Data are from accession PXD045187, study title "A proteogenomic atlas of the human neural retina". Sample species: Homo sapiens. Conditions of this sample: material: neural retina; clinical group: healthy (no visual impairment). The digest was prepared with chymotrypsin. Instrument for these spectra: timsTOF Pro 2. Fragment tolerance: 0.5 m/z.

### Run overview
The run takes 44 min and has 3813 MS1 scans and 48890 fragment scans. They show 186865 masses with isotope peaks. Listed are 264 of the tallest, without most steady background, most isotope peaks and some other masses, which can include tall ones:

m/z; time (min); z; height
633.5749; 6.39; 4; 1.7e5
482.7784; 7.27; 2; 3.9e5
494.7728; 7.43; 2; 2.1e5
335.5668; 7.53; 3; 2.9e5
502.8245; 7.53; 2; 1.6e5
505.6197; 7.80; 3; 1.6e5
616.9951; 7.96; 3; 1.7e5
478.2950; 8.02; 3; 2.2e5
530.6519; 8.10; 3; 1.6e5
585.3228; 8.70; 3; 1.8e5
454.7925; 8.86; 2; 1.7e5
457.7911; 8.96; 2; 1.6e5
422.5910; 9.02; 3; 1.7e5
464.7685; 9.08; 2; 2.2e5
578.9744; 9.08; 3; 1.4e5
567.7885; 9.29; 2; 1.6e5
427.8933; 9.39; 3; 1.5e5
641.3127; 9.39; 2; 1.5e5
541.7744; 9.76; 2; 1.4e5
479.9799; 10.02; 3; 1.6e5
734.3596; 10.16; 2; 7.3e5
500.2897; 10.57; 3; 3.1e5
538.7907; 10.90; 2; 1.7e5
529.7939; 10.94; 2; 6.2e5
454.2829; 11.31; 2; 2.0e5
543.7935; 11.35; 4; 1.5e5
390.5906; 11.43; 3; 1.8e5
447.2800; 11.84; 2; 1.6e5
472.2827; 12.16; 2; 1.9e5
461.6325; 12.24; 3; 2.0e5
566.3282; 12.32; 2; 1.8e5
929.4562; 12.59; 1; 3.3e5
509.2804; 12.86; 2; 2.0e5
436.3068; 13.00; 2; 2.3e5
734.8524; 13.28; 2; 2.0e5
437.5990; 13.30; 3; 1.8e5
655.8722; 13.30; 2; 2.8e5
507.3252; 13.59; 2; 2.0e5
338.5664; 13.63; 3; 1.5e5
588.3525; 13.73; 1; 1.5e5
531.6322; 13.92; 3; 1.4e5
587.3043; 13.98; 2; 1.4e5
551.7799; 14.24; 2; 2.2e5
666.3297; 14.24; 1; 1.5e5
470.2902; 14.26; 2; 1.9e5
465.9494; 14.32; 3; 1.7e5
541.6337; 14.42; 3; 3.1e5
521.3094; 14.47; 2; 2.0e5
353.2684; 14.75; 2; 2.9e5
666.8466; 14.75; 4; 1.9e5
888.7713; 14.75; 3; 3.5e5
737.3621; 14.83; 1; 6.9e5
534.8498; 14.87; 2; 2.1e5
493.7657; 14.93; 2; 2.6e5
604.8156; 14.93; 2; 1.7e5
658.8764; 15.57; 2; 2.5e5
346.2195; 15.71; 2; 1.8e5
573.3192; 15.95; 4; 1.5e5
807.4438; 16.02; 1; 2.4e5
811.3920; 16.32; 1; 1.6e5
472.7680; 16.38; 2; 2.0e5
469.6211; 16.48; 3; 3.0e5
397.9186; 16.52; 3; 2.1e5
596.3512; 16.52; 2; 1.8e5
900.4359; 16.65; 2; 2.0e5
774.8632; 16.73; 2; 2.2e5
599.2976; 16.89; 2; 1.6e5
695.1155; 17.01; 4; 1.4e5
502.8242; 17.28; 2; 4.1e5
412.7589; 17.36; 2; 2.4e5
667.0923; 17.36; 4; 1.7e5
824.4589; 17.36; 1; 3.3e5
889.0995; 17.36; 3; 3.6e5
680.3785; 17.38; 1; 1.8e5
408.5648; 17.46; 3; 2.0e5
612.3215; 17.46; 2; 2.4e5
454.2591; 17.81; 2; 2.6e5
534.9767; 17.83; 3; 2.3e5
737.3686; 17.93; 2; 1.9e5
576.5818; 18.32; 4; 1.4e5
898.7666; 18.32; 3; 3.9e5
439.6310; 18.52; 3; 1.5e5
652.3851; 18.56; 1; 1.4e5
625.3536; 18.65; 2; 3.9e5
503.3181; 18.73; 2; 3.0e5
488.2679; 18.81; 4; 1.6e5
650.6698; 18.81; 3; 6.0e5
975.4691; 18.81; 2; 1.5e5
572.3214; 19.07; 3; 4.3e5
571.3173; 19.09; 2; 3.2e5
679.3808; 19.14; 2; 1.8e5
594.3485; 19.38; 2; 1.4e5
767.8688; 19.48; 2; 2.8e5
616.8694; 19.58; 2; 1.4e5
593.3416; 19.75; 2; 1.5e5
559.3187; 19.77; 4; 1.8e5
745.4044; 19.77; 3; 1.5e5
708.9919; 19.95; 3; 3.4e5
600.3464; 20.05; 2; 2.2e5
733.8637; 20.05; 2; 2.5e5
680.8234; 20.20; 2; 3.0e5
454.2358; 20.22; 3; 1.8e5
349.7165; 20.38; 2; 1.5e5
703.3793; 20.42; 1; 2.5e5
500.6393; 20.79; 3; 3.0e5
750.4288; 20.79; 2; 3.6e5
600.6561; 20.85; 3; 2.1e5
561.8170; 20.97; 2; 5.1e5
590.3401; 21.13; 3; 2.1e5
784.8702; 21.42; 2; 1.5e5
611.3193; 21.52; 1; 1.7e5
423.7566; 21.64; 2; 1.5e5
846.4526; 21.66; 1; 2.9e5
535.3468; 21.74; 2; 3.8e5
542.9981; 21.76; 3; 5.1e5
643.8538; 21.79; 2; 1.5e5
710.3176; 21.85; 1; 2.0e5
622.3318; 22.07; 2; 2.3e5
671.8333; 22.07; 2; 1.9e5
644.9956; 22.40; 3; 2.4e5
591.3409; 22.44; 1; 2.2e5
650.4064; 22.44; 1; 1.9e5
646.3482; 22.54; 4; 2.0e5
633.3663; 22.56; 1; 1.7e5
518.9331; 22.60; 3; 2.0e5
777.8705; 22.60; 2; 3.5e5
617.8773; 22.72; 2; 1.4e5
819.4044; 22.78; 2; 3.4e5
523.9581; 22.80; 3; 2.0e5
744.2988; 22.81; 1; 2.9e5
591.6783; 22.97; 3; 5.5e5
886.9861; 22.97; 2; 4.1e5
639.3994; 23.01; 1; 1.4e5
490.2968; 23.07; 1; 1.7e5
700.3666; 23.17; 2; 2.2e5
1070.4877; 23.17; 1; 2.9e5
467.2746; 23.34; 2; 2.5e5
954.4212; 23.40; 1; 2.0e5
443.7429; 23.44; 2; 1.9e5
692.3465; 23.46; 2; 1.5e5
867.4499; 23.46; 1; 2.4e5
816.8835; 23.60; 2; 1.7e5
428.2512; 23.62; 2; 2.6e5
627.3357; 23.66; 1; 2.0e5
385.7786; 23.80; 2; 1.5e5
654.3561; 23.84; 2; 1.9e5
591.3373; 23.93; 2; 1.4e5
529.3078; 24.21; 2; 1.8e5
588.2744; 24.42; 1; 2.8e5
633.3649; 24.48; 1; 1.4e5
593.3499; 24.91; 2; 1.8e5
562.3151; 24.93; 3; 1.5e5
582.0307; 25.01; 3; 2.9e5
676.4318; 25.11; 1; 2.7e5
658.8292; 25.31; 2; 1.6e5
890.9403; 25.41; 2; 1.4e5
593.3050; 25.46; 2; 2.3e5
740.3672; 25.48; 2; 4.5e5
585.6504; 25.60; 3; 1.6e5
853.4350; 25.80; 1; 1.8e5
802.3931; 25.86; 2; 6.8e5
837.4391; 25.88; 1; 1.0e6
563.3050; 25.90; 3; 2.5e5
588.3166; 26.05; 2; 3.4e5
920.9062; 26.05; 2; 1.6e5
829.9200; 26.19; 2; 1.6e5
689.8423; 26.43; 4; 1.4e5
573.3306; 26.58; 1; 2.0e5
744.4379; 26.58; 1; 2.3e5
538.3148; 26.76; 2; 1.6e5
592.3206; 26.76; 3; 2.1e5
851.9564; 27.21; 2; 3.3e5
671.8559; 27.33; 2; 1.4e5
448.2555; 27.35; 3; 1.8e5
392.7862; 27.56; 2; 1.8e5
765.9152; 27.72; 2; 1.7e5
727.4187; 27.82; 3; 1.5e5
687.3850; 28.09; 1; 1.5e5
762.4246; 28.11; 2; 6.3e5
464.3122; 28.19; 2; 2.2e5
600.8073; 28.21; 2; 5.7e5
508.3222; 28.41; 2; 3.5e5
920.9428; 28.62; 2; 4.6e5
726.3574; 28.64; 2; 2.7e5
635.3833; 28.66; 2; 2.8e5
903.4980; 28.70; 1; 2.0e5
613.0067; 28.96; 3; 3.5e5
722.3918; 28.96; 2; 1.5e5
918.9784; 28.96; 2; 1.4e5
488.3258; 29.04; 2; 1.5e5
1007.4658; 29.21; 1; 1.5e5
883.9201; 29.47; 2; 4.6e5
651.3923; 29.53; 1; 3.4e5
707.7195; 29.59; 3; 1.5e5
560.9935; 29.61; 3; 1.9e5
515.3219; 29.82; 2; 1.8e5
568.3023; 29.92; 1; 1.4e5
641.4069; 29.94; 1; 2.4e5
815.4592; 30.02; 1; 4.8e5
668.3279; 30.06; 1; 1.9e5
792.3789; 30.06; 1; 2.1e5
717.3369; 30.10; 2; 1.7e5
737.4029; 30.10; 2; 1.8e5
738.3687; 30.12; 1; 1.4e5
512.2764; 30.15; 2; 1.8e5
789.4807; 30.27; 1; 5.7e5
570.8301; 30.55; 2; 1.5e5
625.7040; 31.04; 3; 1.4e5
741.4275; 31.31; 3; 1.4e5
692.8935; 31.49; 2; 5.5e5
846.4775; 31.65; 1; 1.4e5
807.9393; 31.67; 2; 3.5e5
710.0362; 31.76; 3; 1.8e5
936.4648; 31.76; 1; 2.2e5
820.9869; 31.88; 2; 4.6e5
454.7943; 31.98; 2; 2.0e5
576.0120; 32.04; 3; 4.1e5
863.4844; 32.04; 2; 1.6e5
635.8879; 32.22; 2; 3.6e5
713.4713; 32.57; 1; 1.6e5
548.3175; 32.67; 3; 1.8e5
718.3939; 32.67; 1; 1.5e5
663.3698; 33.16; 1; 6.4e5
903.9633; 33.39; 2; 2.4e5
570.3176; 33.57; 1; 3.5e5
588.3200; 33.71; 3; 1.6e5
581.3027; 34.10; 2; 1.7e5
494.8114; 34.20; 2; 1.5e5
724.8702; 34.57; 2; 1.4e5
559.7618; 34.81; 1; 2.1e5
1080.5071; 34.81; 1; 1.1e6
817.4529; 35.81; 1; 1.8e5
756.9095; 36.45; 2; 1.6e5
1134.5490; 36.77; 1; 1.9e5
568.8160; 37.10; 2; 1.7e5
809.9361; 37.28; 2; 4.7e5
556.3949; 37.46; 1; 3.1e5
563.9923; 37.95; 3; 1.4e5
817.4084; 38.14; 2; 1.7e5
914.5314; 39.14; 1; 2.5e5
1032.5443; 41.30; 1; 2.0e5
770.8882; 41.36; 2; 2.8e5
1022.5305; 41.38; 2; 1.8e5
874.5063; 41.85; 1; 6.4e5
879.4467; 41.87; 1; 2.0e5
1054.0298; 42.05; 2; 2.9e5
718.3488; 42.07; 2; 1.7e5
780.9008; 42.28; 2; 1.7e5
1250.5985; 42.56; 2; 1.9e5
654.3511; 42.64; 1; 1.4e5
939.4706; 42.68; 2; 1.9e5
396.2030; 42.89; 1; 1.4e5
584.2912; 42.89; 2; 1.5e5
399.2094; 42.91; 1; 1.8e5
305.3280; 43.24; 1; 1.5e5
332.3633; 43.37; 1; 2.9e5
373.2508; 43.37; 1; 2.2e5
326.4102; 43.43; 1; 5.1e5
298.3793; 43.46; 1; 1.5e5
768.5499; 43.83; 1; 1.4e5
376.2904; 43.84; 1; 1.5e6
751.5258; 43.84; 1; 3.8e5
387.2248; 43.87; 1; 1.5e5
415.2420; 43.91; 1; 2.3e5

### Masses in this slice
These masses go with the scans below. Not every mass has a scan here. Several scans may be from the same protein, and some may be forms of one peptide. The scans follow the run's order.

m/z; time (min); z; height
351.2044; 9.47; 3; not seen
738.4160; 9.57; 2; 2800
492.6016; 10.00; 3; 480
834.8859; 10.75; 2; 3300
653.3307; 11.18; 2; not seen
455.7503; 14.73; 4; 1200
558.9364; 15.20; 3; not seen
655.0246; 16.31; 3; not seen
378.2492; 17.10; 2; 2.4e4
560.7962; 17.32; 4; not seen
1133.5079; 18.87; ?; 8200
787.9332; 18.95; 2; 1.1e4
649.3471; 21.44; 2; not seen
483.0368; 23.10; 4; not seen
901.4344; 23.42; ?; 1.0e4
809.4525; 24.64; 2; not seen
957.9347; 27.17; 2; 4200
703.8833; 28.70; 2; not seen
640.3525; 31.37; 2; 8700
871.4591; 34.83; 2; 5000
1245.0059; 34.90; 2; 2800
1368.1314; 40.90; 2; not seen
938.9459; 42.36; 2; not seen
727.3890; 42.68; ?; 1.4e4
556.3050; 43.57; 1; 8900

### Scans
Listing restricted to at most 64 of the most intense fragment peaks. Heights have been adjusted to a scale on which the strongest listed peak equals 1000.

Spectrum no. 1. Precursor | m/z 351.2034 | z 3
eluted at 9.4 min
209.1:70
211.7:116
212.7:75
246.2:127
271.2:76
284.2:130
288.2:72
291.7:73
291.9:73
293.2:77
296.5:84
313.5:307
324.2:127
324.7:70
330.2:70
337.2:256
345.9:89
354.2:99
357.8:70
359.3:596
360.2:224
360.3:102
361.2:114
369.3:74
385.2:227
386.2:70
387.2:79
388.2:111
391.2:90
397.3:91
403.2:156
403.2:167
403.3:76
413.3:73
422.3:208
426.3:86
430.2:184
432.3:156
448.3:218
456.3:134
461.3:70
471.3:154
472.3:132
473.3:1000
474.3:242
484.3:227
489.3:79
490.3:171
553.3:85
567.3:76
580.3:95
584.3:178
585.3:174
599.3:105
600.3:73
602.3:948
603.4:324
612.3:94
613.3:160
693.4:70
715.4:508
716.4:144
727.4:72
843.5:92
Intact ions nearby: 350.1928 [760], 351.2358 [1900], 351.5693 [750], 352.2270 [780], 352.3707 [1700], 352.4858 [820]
Interpreted peaks: 473.3 -> y4, 602.3 -> y5, 359.3 -> y3, 715.4 -> y6, 603.4 -> y5 13C, 337.2 -> b3, 474.3 -> y4 13C, 422.3 -> y7^2, 432.3 -> b4-18, 716.4 -> y6 13C, 456.3 -> y4-17, 843.5 -> y7, 271.2 -> y2-17, 413.3 -> y7-18^2, 288.2 -> y2, 209.1 -> b2, 693.4 -> b6
Matches:
- HAKLENARL: 99%
Protein: Lamin-B1 (LMNB1, P20700)

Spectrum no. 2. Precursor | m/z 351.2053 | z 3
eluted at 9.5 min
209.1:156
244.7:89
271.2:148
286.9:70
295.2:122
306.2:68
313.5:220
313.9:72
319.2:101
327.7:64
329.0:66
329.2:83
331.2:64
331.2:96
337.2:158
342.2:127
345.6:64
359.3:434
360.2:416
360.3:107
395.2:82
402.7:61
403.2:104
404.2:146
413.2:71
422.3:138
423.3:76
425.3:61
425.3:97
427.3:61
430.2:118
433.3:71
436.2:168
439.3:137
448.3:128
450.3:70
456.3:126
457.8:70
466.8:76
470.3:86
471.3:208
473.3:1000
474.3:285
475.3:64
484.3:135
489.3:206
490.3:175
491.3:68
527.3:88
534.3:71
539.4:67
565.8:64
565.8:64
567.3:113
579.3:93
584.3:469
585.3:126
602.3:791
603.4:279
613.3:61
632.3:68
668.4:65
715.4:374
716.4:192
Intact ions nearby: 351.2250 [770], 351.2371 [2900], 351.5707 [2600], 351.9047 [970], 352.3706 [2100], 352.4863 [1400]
Same precursor as scan 1 and at about the same time. Shared peaks include scan 1's b2, b3, y3, y4, y5, y6 and y7^2.
Interpreted peaks: 473.3 -> y4, 602.3 -> y5, 359.3 -> y3, 715.4 -> y6, 474.3 -> y4 13C, 603.4 -> y5 13C, 716.4 -> y6 13C, 337.2 -> b3, 209.1 -> b2, 271.2 -> y2-17, 422.3 -> y7^2, 342.2 -> y3-17, 456.3 -> y4-17, 319.2 -> b3-18, 579.3 -> b5, 433.3 -> b4-17, 450.3 -> b4, 457.8 -> y8^2
Matches:
- HAKLENARL: 99%
Protein: Lamin-B1 (LMNB1, P20700)

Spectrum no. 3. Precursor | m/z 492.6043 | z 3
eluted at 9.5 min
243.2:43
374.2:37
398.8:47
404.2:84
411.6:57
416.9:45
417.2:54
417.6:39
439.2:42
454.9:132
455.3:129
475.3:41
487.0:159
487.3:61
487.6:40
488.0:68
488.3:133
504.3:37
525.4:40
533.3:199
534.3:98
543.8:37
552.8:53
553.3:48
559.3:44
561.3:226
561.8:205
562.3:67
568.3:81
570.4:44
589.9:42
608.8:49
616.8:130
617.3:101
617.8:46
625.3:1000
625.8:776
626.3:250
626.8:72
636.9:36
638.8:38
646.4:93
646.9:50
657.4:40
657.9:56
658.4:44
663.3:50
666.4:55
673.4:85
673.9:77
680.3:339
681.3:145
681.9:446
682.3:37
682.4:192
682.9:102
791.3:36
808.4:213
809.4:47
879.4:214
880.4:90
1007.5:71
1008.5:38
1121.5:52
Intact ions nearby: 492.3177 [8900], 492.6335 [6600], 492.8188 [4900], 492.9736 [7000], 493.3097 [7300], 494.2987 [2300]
Interpreted peaks: 625.3 -> y10^2, 681.9 -> y11^2, 680.3 -> y5, 561.3 -> y9^2, 879.4 -> y7, 808.4 -> y6, 533.3 -> y4, 487.0 -> prec-18^3, 681.3 -> y5 13C, 454.9 -> y11^3, 880.4 -> y7 13C, 404.2 -> y3, 1007.5 -> y8, 1121.5 -> y9, 398.8 -> b7^2, 809.4 -> y6 13C, 1008.5 -> y8 13C, 504.3 -> y8^2, 791.3 -> y6-17
Matches:
- LLKNKAQFEDRN: 99%
Protein: Protein dpy-30 homolog (DPY30, Q9C005)

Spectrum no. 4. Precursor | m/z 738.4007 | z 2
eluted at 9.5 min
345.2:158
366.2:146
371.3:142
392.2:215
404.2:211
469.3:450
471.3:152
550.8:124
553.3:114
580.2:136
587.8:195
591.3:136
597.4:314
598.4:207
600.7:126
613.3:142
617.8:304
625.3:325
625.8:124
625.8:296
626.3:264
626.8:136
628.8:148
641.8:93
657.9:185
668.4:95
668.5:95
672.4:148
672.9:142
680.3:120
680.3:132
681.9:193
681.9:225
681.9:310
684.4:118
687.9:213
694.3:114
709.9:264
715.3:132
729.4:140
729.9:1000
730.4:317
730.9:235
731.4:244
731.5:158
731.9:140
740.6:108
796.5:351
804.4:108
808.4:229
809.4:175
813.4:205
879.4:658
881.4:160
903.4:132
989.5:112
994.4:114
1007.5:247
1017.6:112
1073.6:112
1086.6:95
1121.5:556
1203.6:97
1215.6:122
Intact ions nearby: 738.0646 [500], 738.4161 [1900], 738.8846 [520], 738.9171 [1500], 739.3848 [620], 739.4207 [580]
The same neutral mass as scan 3, at another charge and at about the same time. Shared peaks include that scan's y3, y5, y6, y7, y8, y9, y10^2 and y11^2.
Interpreted peaks: 879.4 -> y7, 1121.5 -> y9, 469.3 -> b4, 796.5 -> b7, 625.3 -> y10^2, 597.4 -> b5, 681.9 -> y11^2, 1007.5 -> y8, 808.4 -> y6, 404.2 -> y3, 729.4 -> prec-18^2, 680.3 -> y5, 989.5 -> y8-18, 668.4 -> b6
Matches:
- LLKNKAQFEDRN: 99%
Protein: Protein dpy-30 homolog (DPY30, Q9C005)

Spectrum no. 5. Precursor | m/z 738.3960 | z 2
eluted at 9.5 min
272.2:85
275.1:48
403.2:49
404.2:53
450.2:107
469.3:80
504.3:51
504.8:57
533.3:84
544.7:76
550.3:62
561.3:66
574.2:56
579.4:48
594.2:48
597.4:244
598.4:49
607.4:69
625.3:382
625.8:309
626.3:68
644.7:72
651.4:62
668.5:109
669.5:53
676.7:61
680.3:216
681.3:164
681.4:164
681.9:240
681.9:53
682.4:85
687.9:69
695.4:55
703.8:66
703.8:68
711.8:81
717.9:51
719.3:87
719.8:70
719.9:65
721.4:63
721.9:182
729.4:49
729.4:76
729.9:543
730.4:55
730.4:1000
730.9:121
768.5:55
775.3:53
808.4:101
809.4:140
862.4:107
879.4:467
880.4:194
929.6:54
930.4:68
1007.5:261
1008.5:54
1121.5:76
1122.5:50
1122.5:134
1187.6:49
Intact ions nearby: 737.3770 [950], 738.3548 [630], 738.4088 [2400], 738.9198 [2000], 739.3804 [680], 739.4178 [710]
Same precursor as scan 4 and at about the same time. Shared peaks include scan 4's y3, y5, y6, y7, y8, y9, y10^2 and y11^2.
Interpreted peaks: 879.4 -> y7, 625.3 -> y10^2, 1007.5 -> y8, 597.4 -> b5, 681.9 -> y11^2, 680.3 -> y5, 880.4 -> y7 13C, 668.5 -> b6, 862.4 -> y7-17, 808.4 -> y6, 272.2 -> y2-17, 533.3 -> y4, 469.3 -> b4, 729.4 -> prec-18^2, 1121.5 -> y9, 561.3 -> y9^2, 651.4 -> b6-17, 768.5 -> a7, 1008.5 -> y8 13C, 669.5 -> b6 13C, 404.2 -> y3, 504.3 -> y8^2, 1122.5 -> y9 13C, 598.4 -> b5 13C, 1187.6 -> b10, 579.4 -> b5-18
Matches:
- LLKNKAQFEDRN: 99%
Protein: Protein dpy-30 homolog (DPY30, Q9C005)

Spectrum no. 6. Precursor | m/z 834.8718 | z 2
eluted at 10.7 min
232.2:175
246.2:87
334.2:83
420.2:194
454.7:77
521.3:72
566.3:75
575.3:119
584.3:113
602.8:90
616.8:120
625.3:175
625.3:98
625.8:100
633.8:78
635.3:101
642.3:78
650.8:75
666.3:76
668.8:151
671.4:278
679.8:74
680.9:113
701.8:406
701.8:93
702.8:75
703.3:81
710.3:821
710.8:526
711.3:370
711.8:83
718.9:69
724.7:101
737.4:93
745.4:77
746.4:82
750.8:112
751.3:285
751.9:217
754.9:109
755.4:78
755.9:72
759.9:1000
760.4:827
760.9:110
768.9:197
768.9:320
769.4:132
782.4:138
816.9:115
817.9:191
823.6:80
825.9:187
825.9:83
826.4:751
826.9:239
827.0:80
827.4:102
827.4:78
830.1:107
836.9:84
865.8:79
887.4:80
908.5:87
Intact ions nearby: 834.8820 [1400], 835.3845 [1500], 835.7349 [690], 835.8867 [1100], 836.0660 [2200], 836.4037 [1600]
Interpreted peaks: 768.9 -> b14^2, 671.4 -> b6, 420.2 -> y4, 825.9 -> prec-18^2, 232.2 -> y2, 782.4 -> y7, 584.3 -> b5, 635.3 -> y6, 887.4 -> b8, 566.3 -> b5-18, 521.3 -> y5
Matches:
- ENARLSSEM(+15.99)NTSTVN: 99%
Protein: Lamin-B1 (LMNB1, P20700)

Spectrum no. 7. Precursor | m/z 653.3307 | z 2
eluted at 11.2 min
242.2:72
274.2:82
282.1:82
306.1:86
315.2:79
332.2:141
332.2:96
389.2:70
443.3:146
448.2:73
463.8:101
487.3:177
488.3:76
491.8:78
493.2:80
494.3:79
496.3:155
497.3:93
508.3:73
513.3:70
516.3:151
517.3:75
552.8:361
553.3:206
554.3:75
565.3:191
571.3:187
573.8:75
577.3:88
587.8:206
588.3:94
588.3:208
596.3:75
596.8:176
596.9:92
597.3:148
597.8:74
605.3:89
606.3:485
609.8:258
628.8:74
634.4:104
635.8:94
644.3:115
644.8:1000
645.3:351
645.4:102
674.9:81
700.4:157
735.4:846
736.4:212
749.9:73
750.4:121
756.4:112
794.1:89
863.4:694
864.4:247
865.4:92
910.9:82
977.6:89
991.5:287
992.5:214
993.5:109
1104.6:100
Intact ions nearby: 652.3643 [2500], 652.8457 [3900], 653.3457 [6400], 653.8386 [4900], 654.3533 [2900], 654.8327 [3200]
Interpreted peaks: 735.4 -> y6, 863.4 -> y7, 606.3 -> y5, 552.8 -> y9^2, 991.5 -> y8, 609.8 -> y10^2, 864.4 -> y7 13C, 992.5 -> y8 13C, 736.4 -> y6 13C, 588.3 -> y5-18, 553.3 -> b5-18, 587.8 -> b10^2, 571.3 -> b5, 700.4 -> b6, 496.3 -> y8^2, 443.3 -> b4, 644.3 -> prec-18^2, 1104.6 -> y9, 274.2 -> y2-18, 315.2 -> b3
Matches:
- SNLQKESRAC(+57.02)L: 99%
Protein: Lamin-B1 (LMNB1, P20700)

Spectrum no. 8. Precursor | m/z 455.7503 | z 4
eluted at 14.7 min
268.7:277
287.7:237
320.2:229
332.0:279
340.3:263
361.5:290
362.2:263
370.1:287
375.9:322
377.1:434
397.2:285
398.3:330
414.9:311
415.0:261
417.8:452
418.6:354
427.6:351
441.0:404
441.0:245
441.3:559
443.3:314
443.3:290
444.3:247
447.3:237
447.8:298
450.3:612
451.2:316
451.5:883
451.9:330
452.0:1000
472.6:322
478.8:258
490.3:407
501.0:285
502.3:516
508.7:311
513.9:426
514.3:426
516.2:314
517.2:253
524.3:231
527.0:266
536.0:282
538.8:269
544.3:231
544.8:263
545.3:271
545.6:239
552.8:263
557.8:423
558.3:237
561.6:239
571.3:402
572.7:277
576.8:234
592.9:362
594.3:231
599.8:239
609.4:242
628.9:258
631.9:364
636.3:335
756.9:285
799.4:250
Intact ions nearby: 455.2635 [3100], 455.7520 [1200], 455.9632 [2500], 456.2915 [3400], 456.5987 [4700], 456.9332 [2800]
Interpreted peaks: 451.5 -> prec-18^4, 513.9 -> b8^2, 571.3 -> b9^2, 592.9 -> y9^2, 636.3 -> b5, 375.9 -> b6^2, 536.0 -> y8^2
Matches:
- NHREVNYIDKIKKY: 75%
- another sequence or form: 25%
Protein: Quinone oxidoreductase (CRYZ, Q08257), if the peptide is right

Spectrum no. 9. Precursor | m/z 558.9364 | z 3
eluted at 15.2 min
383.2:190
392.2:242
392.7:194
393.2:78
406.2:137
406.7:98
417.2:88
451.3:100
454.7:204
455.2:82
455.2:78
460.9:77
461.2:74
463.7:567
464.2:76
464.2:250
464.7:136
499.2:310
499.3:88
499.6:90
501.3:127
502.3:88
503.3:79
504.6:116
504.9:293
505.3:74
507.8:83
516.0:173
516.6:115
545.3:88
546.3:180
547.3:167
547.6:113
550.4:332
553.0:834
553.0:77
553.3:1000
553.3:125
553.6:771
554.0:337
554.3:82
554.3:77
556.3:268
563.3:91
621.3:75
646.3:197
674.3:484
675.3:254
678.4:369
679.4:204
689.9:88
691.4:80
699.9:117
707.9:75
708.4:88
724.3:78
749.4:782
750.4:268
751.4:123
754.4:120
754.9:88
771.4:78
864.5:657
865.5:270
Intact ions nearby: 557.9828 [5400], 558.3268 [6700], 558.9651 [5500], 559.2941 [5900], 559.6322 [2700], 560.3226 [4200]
Interpreted peaks: 553.3 -> prec-18^3, 749.4 -> y6, 864.5 -> y7, 463.7 -> b7^2, 674.3 -> b5, 678.4 -> y5, 550.4 -> y4, 499.2 -> b8^2, 865.5 -> y7 13C, 750.4 -> y6 13C, 675.3 -> b5 13C, 679.4 -> y5 13C, 646.3 -> a5, 546.3 -> b4, 406.2 -> b6^2, 501.3 -> y8^2, 451.3 -> y3, 563.3 -> b9^2, 417.2 -> b3, 707.9 -> y11^2
Matches:
- EMREQHDAQVRLY: 99%
Protein: Lamin-B1 (LMNB1, P20700)

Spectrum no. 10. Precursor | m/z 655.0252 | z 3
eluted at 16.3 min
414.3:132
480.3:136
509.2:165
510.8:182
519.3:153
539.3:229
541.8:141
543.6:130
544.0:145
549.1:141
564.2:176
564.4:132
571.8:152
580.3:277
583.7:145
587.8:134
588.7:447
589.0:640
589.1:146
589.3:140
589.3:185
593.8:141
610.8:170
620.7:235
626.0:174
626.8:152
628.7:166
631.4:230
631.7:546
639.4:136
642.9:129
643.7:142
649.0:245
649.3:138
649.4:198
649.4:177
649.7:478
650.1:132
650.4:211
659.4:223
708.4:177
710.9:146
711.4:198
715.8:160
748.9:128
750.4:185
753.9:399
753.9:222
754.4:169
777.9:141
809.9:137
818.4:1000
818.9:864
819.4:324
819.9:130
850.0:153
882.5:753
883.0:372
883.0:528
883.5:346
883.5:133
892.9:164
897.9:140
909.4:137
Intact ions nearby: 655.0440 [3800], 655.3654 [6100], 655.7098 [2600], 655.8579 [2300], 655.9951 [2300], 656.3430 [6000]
Interpreted peaks: 818.4 -> y14^2, 882.5 -> y15^2, 631.7 -> y16^3, 753.9 -> y13^2, 580.3 -> y4, 539.3 -> y9^2, 659.4 -> b6, 510.8 -> y8^2, 708.4 -> y5, 571.8 -> b11^2, 649.3 -> prec-18^3, 748.9 -> b14^2
Matches:
- AKKESDLNGAQIKLREY: 99%
Protein: Lamin-B1 (LMNB1, P20700)

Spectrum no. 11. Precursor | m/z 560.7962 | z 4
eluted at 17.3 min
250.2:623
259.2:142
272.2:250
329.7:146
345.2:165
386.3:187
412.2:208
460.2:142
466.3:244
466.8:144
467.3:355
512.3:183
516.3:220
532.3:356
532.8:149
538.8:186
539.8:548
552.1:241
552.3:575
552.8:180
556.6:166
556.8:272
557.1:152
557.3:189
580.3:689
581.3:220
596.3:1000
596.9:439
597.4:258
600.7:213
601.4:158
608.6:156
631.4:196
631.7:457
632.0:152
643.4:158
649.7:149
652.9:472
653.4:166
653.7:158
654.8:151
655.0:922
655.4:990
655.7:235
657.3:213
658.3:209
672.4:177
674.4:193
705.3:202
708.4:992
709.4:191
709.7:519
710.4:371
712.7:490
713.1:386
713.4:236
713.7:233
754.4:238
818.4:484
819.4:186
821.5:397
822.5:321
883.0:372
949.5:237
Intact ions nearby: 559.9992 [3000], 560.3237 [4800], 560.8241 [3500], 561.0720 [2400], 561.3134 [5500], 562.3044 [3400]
Against scan 10, this peptide measures about 277.10 Da heavier. Recurring here: that scan's y4, y5, y14^2 and y16^3.
Interpreted peaks: 596.3 -> y10^2, 708.4 -> y5, 655.4 -> y17^3, 580.3 -> y4, 250.2 -> a2, 818.4 -> y14^2, 652.9 -> y11^2, 631.7 -> y16^3, 821.5 -> y6, 710.4 -> y12^2 or b13^2, 467.3 -> y3, 949.5 -> y7, 516.3 -> b9-18^2, 581.3 -> y4 13C, 709.4 -> y5 13C, 556.6 -> prec-18^4, 460.2 -> b4-17
Matches:
- NYAKKESDLNGAQIKLREY: 99%
Protein: Lamin-B1 (LMNB1, P20700)

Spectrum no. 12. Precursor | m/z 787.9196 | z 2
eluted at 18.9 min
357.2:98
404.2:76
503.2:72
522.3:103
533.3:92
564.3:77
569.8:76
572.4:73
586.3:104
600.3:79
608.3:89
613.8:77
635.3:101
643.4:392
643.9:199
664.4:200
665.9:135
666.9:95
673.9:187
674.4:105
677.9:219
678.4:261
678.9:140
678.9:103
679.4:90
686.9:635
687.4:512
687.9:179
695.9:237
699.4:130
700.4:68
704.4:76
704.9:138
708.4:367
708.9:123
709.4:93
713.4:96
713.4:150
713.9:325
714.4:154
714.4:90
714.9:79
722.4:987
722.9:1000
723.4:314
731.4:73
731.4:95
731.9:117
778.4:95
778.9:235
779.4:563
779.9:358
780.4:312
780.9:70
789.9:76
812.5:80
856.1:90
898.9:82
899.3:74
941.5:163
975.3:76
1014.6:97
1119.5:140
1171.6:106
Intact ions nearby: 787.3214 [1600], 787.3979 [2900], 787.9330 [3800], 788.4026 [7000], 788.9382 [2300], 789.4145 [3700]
Interpreted peaks: 722.4 -> b13^2 or y13-18^2, 686.9 -> b12^2, 643.4 -> b11^2, 778.9 -> prec-18^2, 673.9 -> y12^2, 941.5 -> b8, 1119.5 -> y10, 699.4 -> b6, 1171.6 -> b10, 357.2 -> b3, 731.4 -> y13^2, 533.3 -> y5, 812.5 -> b7, 404.2 -> y4, 700.4 -> b6 13C
Matches:
- IDKVRSLETENSAL: 99%
Protein: Lamin-B1 (LMNB1, P20700)

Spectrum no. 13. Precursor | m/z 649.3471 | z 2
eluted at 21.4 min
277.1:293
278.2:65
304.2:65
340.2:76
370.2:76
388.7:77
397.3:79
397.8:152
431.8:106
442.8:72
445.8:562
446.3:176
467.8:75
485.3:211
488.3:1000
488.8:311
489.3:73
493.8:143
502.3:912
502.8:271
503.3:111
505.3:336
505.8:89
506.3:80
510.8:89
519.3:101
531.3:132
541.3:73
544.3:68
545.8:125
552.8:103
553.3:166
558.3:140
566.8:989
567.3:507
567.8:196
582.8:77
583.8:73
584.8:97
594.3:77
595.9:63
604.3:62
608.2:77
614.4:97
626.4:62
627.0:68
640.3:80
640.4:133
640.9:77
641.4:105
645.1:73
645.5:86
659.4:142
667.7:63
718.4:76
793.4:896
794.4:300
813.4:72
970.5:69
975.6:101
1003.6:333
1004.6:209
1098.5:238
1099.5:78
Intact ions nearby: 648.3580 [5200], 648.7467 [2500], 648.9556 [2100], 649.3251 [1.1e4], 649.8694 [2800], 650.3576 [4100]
Interpreted peaks: 566.8 -> b10^2, 502.3 -> b9^2, 793.4 -> b7, 445.8 -> b8^2, 505.3 -> y4, 1003.6 -> b9, 794.4 -> b7 13C, 277.1 -> y2-18, 1098.5 -> y9, 485.3 -> b4, 1004.6 -> b9 13C, 640.4 -> prec-18^2, 975.6 -> a9, 1099.5 -> y9 13C, 813.4 -> y7
Matches:
- AKERPPNPIEF: 99%
Protein: Protein dpy-30 homolog (DPY30, Q9C005)

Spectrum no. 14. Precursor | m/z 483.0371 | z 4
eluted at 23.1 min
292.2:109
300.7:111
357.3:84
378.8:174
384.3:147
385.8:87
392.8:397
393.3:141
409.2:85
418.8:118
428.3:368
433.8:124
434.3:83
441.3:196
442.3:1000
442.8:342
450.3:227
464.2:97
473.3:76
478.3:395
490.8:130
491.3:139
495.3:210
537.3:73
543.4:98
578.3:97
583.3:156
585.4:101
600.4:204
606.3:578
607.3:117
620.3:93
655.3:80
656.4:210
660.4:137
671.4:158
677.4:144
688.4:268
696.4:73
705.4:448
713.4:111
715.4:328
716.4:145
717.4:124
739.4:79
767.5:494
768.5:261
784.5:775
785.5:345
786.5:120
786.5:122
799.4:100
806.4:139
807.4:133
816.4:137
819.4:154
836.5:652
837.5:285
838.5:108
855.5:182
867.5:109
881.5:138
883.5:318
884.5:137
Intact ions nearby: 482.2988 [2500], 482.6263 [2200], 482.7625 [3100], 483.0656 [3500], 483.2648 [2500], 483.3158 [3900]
Interpreted peaks: 442.3 -> b8^2, 784.5 -> b7, 836.5 -> y7, 767.5 -> b7-17, 392.8 -> b7^2, 478.3 -> y4-18, 785.5 -> b7 13C, 883.5 -> b8, 837.5 -> y7 13C, 768.5 -> b7-17 13C, 600.4 -> b5, 583.3 -> b5-17, 884.5 -> b8 13C, 490.8 -> b9^2, 713.4 -> b6, 300.7 -> b5^2, 357.3 -> b6^2, 739.4 -> y6, 696.4 -> b6-17
Matches:
- KLRSDIAVPIPKDHQVL: 99%
Protein: Quinone oxidoreductase (CRYZ, Q08257)

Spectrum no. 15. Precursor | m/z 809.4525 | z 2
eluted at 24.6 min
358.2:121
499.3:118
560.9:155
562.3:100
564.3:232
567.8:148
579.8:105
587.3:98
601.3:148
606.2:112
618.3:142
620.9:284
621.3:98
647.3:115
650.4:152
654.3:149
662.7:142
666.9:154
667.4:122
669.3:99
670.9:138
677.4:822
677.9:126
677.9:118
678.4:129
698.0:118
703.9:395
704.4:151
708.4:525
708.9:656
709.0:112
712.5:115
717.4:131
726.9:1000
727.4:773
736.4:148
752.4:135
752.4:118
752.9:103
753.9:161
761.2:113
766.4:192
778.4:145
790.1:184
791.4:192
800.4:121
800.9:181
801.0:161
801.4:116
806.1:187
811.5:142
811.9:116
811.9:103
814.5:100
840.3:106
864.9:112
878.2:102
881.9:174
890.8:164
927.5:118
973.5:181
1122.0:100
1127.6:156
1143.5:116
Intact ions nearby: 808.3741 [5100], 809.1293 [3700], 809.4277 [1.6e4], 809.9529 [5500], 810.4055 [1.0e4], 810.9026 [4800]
Interpreted peaks: nothing assigned
Matches: unidentified

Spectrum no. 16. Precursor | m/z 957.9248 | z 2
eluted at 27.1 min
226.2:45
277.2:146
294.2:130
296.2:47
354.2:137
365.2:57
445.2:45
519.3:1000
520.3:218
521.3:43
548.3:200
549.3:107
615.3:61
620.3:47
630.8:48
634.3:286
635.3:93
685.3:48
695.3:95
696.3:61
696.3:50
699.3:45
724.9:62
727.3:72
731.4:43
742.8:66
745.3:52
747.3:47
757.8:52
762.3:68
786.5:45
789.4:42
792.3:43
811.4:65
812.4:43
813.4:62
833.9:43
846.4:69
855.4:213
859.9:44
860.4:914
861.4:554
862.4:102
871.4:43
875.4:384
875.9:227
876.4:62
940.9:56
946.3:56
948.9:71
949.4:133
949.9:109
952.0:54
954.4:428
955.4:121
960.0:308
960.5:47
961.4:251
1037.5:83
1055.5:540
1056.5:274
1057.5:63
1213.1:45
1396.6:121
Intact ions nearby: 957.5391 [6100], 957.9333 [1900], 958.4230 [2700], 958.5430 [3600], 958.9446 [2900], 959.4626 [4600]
Interpreted peaks: 519.3 -> y5, 860.4 -> y8, 861.4 -> y8 13C, 1055.5 -> b9, 954.4 -> b8, 875.4 -> b16^2, 634.3 -> y6, 1056.5 -> b9 13C, 961.4 -> y9, 520.3 -> y5 13C, 855.4 -> b7, 277.2 -> y2-17, 294.2 -> y2, 955.4 -> b8 13C, 1396.6 -> b12, 635.3 -> y6 13C, 1037.5 -> b9-18, 727.3 -> b6, 948.9 -> prec-18^2, 365.2 -> y3, 745.3 -> y7-18, 699.3 -> a6
Matches:
- TMLDHEQVTPEDPGAQF: 99%
Protein: SUMO-activating enzyme subunit 1 (SAE1, Q9UBE0)

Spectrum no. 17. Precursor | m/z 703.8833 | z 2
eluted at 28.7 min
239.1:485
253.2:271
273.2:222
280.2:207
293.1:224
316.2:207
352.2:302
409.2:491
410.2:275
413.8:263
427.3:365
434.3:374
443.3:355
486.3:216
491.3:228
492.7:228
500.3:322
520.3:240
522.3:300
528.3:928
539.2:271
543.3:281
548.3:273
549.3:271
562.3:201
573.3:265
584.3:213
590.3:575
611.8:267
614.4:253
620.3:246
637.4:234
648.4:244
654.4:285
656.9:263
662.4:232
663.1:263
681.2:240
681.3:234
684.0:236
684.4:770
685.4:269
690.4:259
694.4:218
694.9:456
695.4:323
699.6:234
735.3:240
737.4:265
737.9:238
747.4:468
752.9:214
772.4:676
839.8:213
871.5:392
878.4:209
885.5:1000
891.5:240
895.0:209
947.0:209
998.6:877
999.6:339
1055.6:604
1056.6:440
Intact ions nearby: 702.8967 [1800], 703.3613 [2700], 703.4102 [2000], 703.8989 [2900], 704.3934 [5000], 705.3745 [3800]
Interpreted peaks: 885.5 -> b9, 528.3 -> b11^2, 998.6 -> b10, 772.4 -> b8, 1055.6 -> b11, 409.2 -> y4, 239.1 -> y2, 694.9 -> prec-18^2, 1056.6 -> b11 13C, 443.3 -> b9^2, 999.6 -> b10 13C, 500.3 -> b5, 352.2 -> y3, 522.3 -> y5, 614.4 -> b6
Matches:
- SAKVNNASLIGLGY: 99%
Protein: Non-selective voltage-gated ion channel VDAC3 (VDAC3, Q9Y277)

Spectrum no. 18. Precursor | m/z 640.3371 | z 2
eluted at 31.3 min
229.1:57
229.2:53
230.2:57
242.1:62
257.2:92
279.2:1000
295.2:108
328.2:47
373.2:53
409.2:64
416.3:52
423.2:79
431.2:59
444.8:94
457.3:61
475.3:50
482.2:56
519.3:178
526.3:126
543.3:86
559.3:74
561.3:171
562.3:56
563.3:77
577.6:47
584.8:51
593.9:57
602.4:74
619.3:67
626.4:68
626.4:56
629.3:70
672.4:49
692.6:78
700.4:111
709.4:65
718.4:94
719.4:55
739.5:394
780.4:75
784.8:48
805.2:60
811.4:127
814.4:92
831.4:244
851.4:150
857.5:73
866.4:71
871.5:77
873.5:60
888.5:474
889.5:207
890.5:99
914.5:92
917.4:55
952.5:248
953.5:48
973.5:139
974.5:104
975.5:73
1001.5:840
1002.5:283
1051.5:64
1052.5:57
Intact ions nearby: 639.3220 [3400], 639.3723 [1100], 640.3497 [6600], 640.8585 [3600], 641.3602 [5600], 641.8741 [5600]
Interpreted peaks: 279.2 -> y2, 1001.5 -> b10, 888.5 -> b9, 1002.5 -> b10 13C, 831.4 -> b8, 889.5 -> y9, 519.3 -> b4, 973.5 -> a10, 700.4 -> b7-18, 890.5 -> y9 13C, 444.8 -> b9^2, 718.4 -> b7, 814.4 -> b8-17, 559.3 -> b5-17, 629.3 -> b6-18, 619.3 -> a6, 431.2 -> y4-18, 562.3 -> y5, 719.4 -> b7 13C, 373.2 -> b3-18
Matches:
- DFKQGAAIGIPY: 99%
Protein: Quinone oxidoreductase (CRYZ, Q08257)

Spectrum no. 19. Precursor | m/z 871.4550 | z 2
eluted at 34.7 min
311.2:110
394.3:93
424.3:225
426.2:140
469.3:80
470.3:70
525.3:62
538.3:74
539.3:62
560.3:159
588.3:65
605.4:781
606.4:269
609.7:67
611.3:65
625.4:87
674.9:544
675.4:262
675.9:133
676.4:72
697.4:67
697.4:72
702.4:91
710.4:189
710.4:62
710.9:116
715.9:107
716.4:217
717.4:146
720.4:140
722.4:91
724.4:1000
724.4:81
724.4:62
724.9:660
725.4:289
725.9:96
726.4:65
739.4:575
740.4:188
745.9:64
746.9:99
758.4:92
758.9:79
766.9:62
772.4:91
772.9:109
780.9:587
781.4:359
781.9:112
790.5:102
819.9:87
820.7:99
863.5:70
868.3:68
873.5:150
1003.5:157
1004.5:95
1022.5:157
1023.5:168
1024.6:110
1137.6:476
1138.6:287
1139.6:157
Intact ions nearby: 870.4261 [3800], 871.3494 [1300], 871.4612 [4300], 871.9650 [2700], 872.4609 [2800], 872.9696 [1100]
Interpreted peaks: 724.4 -> b13^2, 605.4 -> y5, 780.9 -> b14^2, 739.4 -> b7, 674.9 -> b12^2, 1137.6 -> b10, 1138.6 -> b10 13C, 606.4 -> y5 13C, 740.4 -> b7 13C, 1003.5 -> y8, 1022.5 -> b9, 720.4 -> y6, 1004.5 -> y8 13C, 394.3 -> y3, 722.4 -> b7-17, 702.4 -> y6-18, 625.4 -> b6, 469.3 -> b4, 588.3 -> y5-17
Matches:
- AQIRVGNPWDPNVLY: 99%
Protein: Alpha-aminoadipic semialdehyde dehydrogenase (ALDH7A1, P49419)

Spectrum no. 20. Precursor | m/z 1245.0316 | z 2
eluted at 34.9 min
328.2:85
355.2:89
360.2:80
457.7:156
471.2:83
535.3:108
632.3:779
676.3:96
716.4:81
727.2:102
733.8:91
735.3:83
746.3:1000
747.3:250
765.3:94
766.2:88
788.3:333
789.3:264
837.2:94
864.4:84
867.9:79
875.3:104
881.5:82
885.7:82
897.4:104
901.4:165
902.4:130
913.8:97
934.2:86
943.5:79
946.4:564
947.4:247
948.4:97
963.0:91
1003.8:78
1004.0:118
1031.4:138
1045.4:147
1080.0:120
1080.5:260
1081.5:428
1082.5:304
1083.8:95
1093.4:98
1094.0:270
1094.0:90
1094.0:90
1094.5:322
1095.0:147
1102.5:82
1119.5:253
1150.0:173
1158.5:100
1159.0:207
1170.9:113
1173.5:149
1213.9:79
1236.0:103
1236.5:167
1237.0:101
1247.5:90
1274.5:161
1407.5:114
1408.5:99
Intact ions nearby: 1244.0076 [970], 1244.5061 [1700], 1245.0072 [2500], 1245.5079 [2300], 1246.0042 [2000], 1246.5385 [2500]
Interpreted peaks: 746.3 -> y6, 632.3 -> y5, 946.4 -> y8, 788.3 -> b6, 1094.5 -> y19^2, 747.3 -> y6 13C, 947.4 -> y8 13C, 901.4 -> b7, 1274.5 -> y11, 1173.5 -> y10, 1045.4 -> y9, 535.3 -> y4, 875.3 -> y7, 1236.0 -> prec-18^2, 1158.5 -> y20^2
Matches:
- (+42.01)-MEPEQMLEGQTQVAENPHSEY: 99%
Protein: Protein dpy-30 homolog (DPY30, Q9C005)

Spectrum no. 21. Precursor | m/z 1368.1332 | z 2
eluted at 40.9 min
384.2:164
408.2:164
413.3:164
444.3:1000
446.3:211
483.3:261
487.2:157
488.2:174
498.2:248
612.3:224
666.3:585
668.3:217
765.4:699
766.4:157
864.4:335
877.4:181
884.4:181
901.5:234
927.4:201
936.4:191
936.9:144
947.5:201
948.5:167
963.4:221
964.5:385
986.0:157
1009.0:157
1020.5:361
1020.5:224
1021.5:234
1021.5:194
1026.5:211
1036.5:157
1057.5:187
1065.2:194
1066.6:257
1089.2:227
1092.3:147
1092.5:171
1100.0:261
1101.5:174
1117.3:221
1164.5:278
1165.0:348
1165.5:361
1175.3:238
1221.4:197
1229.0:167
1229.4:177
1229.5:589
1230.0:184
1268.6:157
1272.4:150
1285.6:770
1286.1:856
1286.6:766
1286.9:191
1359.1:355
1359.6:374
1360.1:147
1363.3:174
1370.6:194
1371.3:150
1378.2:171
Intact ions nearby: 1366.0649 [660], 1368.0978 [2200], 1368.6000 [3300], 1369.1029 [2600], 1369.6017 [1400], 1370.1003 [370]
Interpreted peaks: 444.3 -> b4, 1286.1 -> b23^2, 765.4 -> y6, 1229.5 -> b22^2, 666.3 -> y5, 1359.6 -> prec-18^2, 1020.5 -> y9, 1165.0 -> b21^2, 864.4 -> y7, 963.4 -> y8, 1057.5 -> b9, 408.2 -> y3, 766.4 -> y6 13C
Matches:
- KTTIPEEEEEEEEAAGVVVEEELF: 90%
Protein: Lamin-B1 (LMNB1, P20700)

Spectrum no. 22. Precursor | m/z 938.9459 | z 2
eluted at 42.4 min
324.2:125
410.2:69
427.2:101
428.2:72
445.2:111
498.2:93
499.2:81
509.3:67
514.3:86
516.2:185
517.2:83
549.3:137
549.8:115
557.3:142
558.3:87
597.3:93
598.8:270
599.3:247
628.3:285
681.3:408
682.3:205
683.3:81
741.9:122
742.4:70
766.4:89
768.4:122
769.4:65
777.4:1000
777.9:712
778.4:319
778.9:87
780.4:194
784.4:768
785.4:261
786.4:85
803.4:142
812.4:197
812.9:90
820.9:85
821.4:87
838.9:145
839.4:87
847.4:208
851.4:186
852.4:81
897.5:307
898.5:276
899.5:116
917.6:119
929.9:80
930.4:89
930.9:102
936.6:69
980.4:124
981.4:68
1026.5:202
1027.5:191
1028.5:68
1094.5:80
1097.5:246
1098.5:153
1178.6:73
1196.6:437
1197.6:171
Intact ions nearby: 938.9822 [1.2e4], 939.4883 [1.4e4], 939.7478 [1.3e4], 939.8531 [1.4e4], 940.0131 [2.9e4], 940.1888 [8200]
Interpreted peaks: 784.4 -> b9, 1196.6 -> b13, 681.3 -> y7, 897.5 -> b10, 628.3 -> b7, 785.4 -> b9 13C, 1097.5 -> b12, 682.3 -> y7 13C, 1026.5 -> b11, 780.4 -> y8, 851.4 -> y9, 1197.6 -> b13 13C, 1098.5 -> b12 13C, 557.3 -> b6, 324.2 -> y3, 980.4 -> y10, 766.4 -> b9-18, 852.4 -> y9 13C, 929.9 -> prec-18^2, 1178.6 -> b13-18, 981.4 -> y10 13C, 509.3 -> y5
Matches:
- TPGSDVAGVIEAVGDNASAF: 90%
Protein: Quinone oxidoreductase (CRYZ, Q08257)

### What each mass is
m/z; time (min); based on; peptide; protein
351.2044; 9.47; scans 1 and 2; HAKLENARL; LMNB1
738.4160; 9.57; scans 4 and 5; LLKNKAQFEDRN; DPY30
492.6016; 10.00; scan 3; LLKNKAQFEDRN; DPY30
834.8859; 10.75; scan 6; ENARLSSEM(+15.99)NTSTVN; LMNB1
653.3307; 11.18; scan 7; SNLQKESRAC(+57.02)L; LMNB1
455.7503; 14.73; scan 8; NHREVNYIDKIKKY (uncertain); CRYZ, if the peptide is right
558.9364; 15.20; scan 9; EMREQHDAQVRLY; LMNB1
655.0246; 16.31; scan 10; AKKESDLNGAQIKLREY; LMNB1
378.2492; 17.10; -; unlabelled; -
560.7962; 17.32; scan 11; NYAKKESDLNGAQIKLREY; LMNB1
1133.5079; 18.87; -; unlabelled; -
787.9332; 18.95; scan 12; IDKVRSLETENSAL; LMNB1
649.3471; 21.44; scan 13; AKERPPNPIEF; DPY30
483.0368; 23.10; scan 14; KLRSDIAVPIPKDHQVL; CRYZ
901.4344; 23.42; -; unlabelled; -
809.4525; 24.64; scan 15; unlabelled; -
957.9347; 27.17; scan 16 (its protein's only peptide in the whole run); TMLDHEQVTPEDPGAQF; SAE1 (rests on one peptide)
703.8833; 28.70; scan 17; SAKVNNASLIGLGY; VDAC3
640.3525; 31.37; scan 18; DFKQGAAIGIPY; CRYZ
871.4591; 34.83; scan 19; AQIRVGNPWDPNVLY; ALDH7A1
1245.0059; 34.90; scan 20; (+42.01)-MEPEQMLEGQTQVAENPHSEY; DPY30
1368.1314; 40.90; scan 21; KTTIPEEEEEEEEAAGVVVEEELF; LMNB1
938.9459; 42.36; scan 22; TPGSDVAGVIEAVGDNASAF; CRYZ
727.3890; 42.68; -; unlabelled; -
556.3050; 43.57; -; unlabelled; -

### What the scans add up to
- Scans 1, 2, 6, 7, 9, 10, 11, 12 and 21: 8 peptides of Lamin-B1 (LMNB1, P20700). These scans cover residues 47-60, 120-138, 248-260, 269-287, 308-318 and 547-570 of its 586 residues.
- Scans 3, 4, 5, 13 and 20: 3 peptides of Protein dpy-30 homolog (DPY30, Q9C005). These scans cover residues 1-21, 73-83 and 88-99 of its 99 residues.
- Scans 14, 18 and 22: 3 peptides of Quinone oxidoreductase (CRYZ, Q08257). These scans cover residues 23-39, 68-87 and 122-133 of its 329 residues. Scan 8 may belong here too.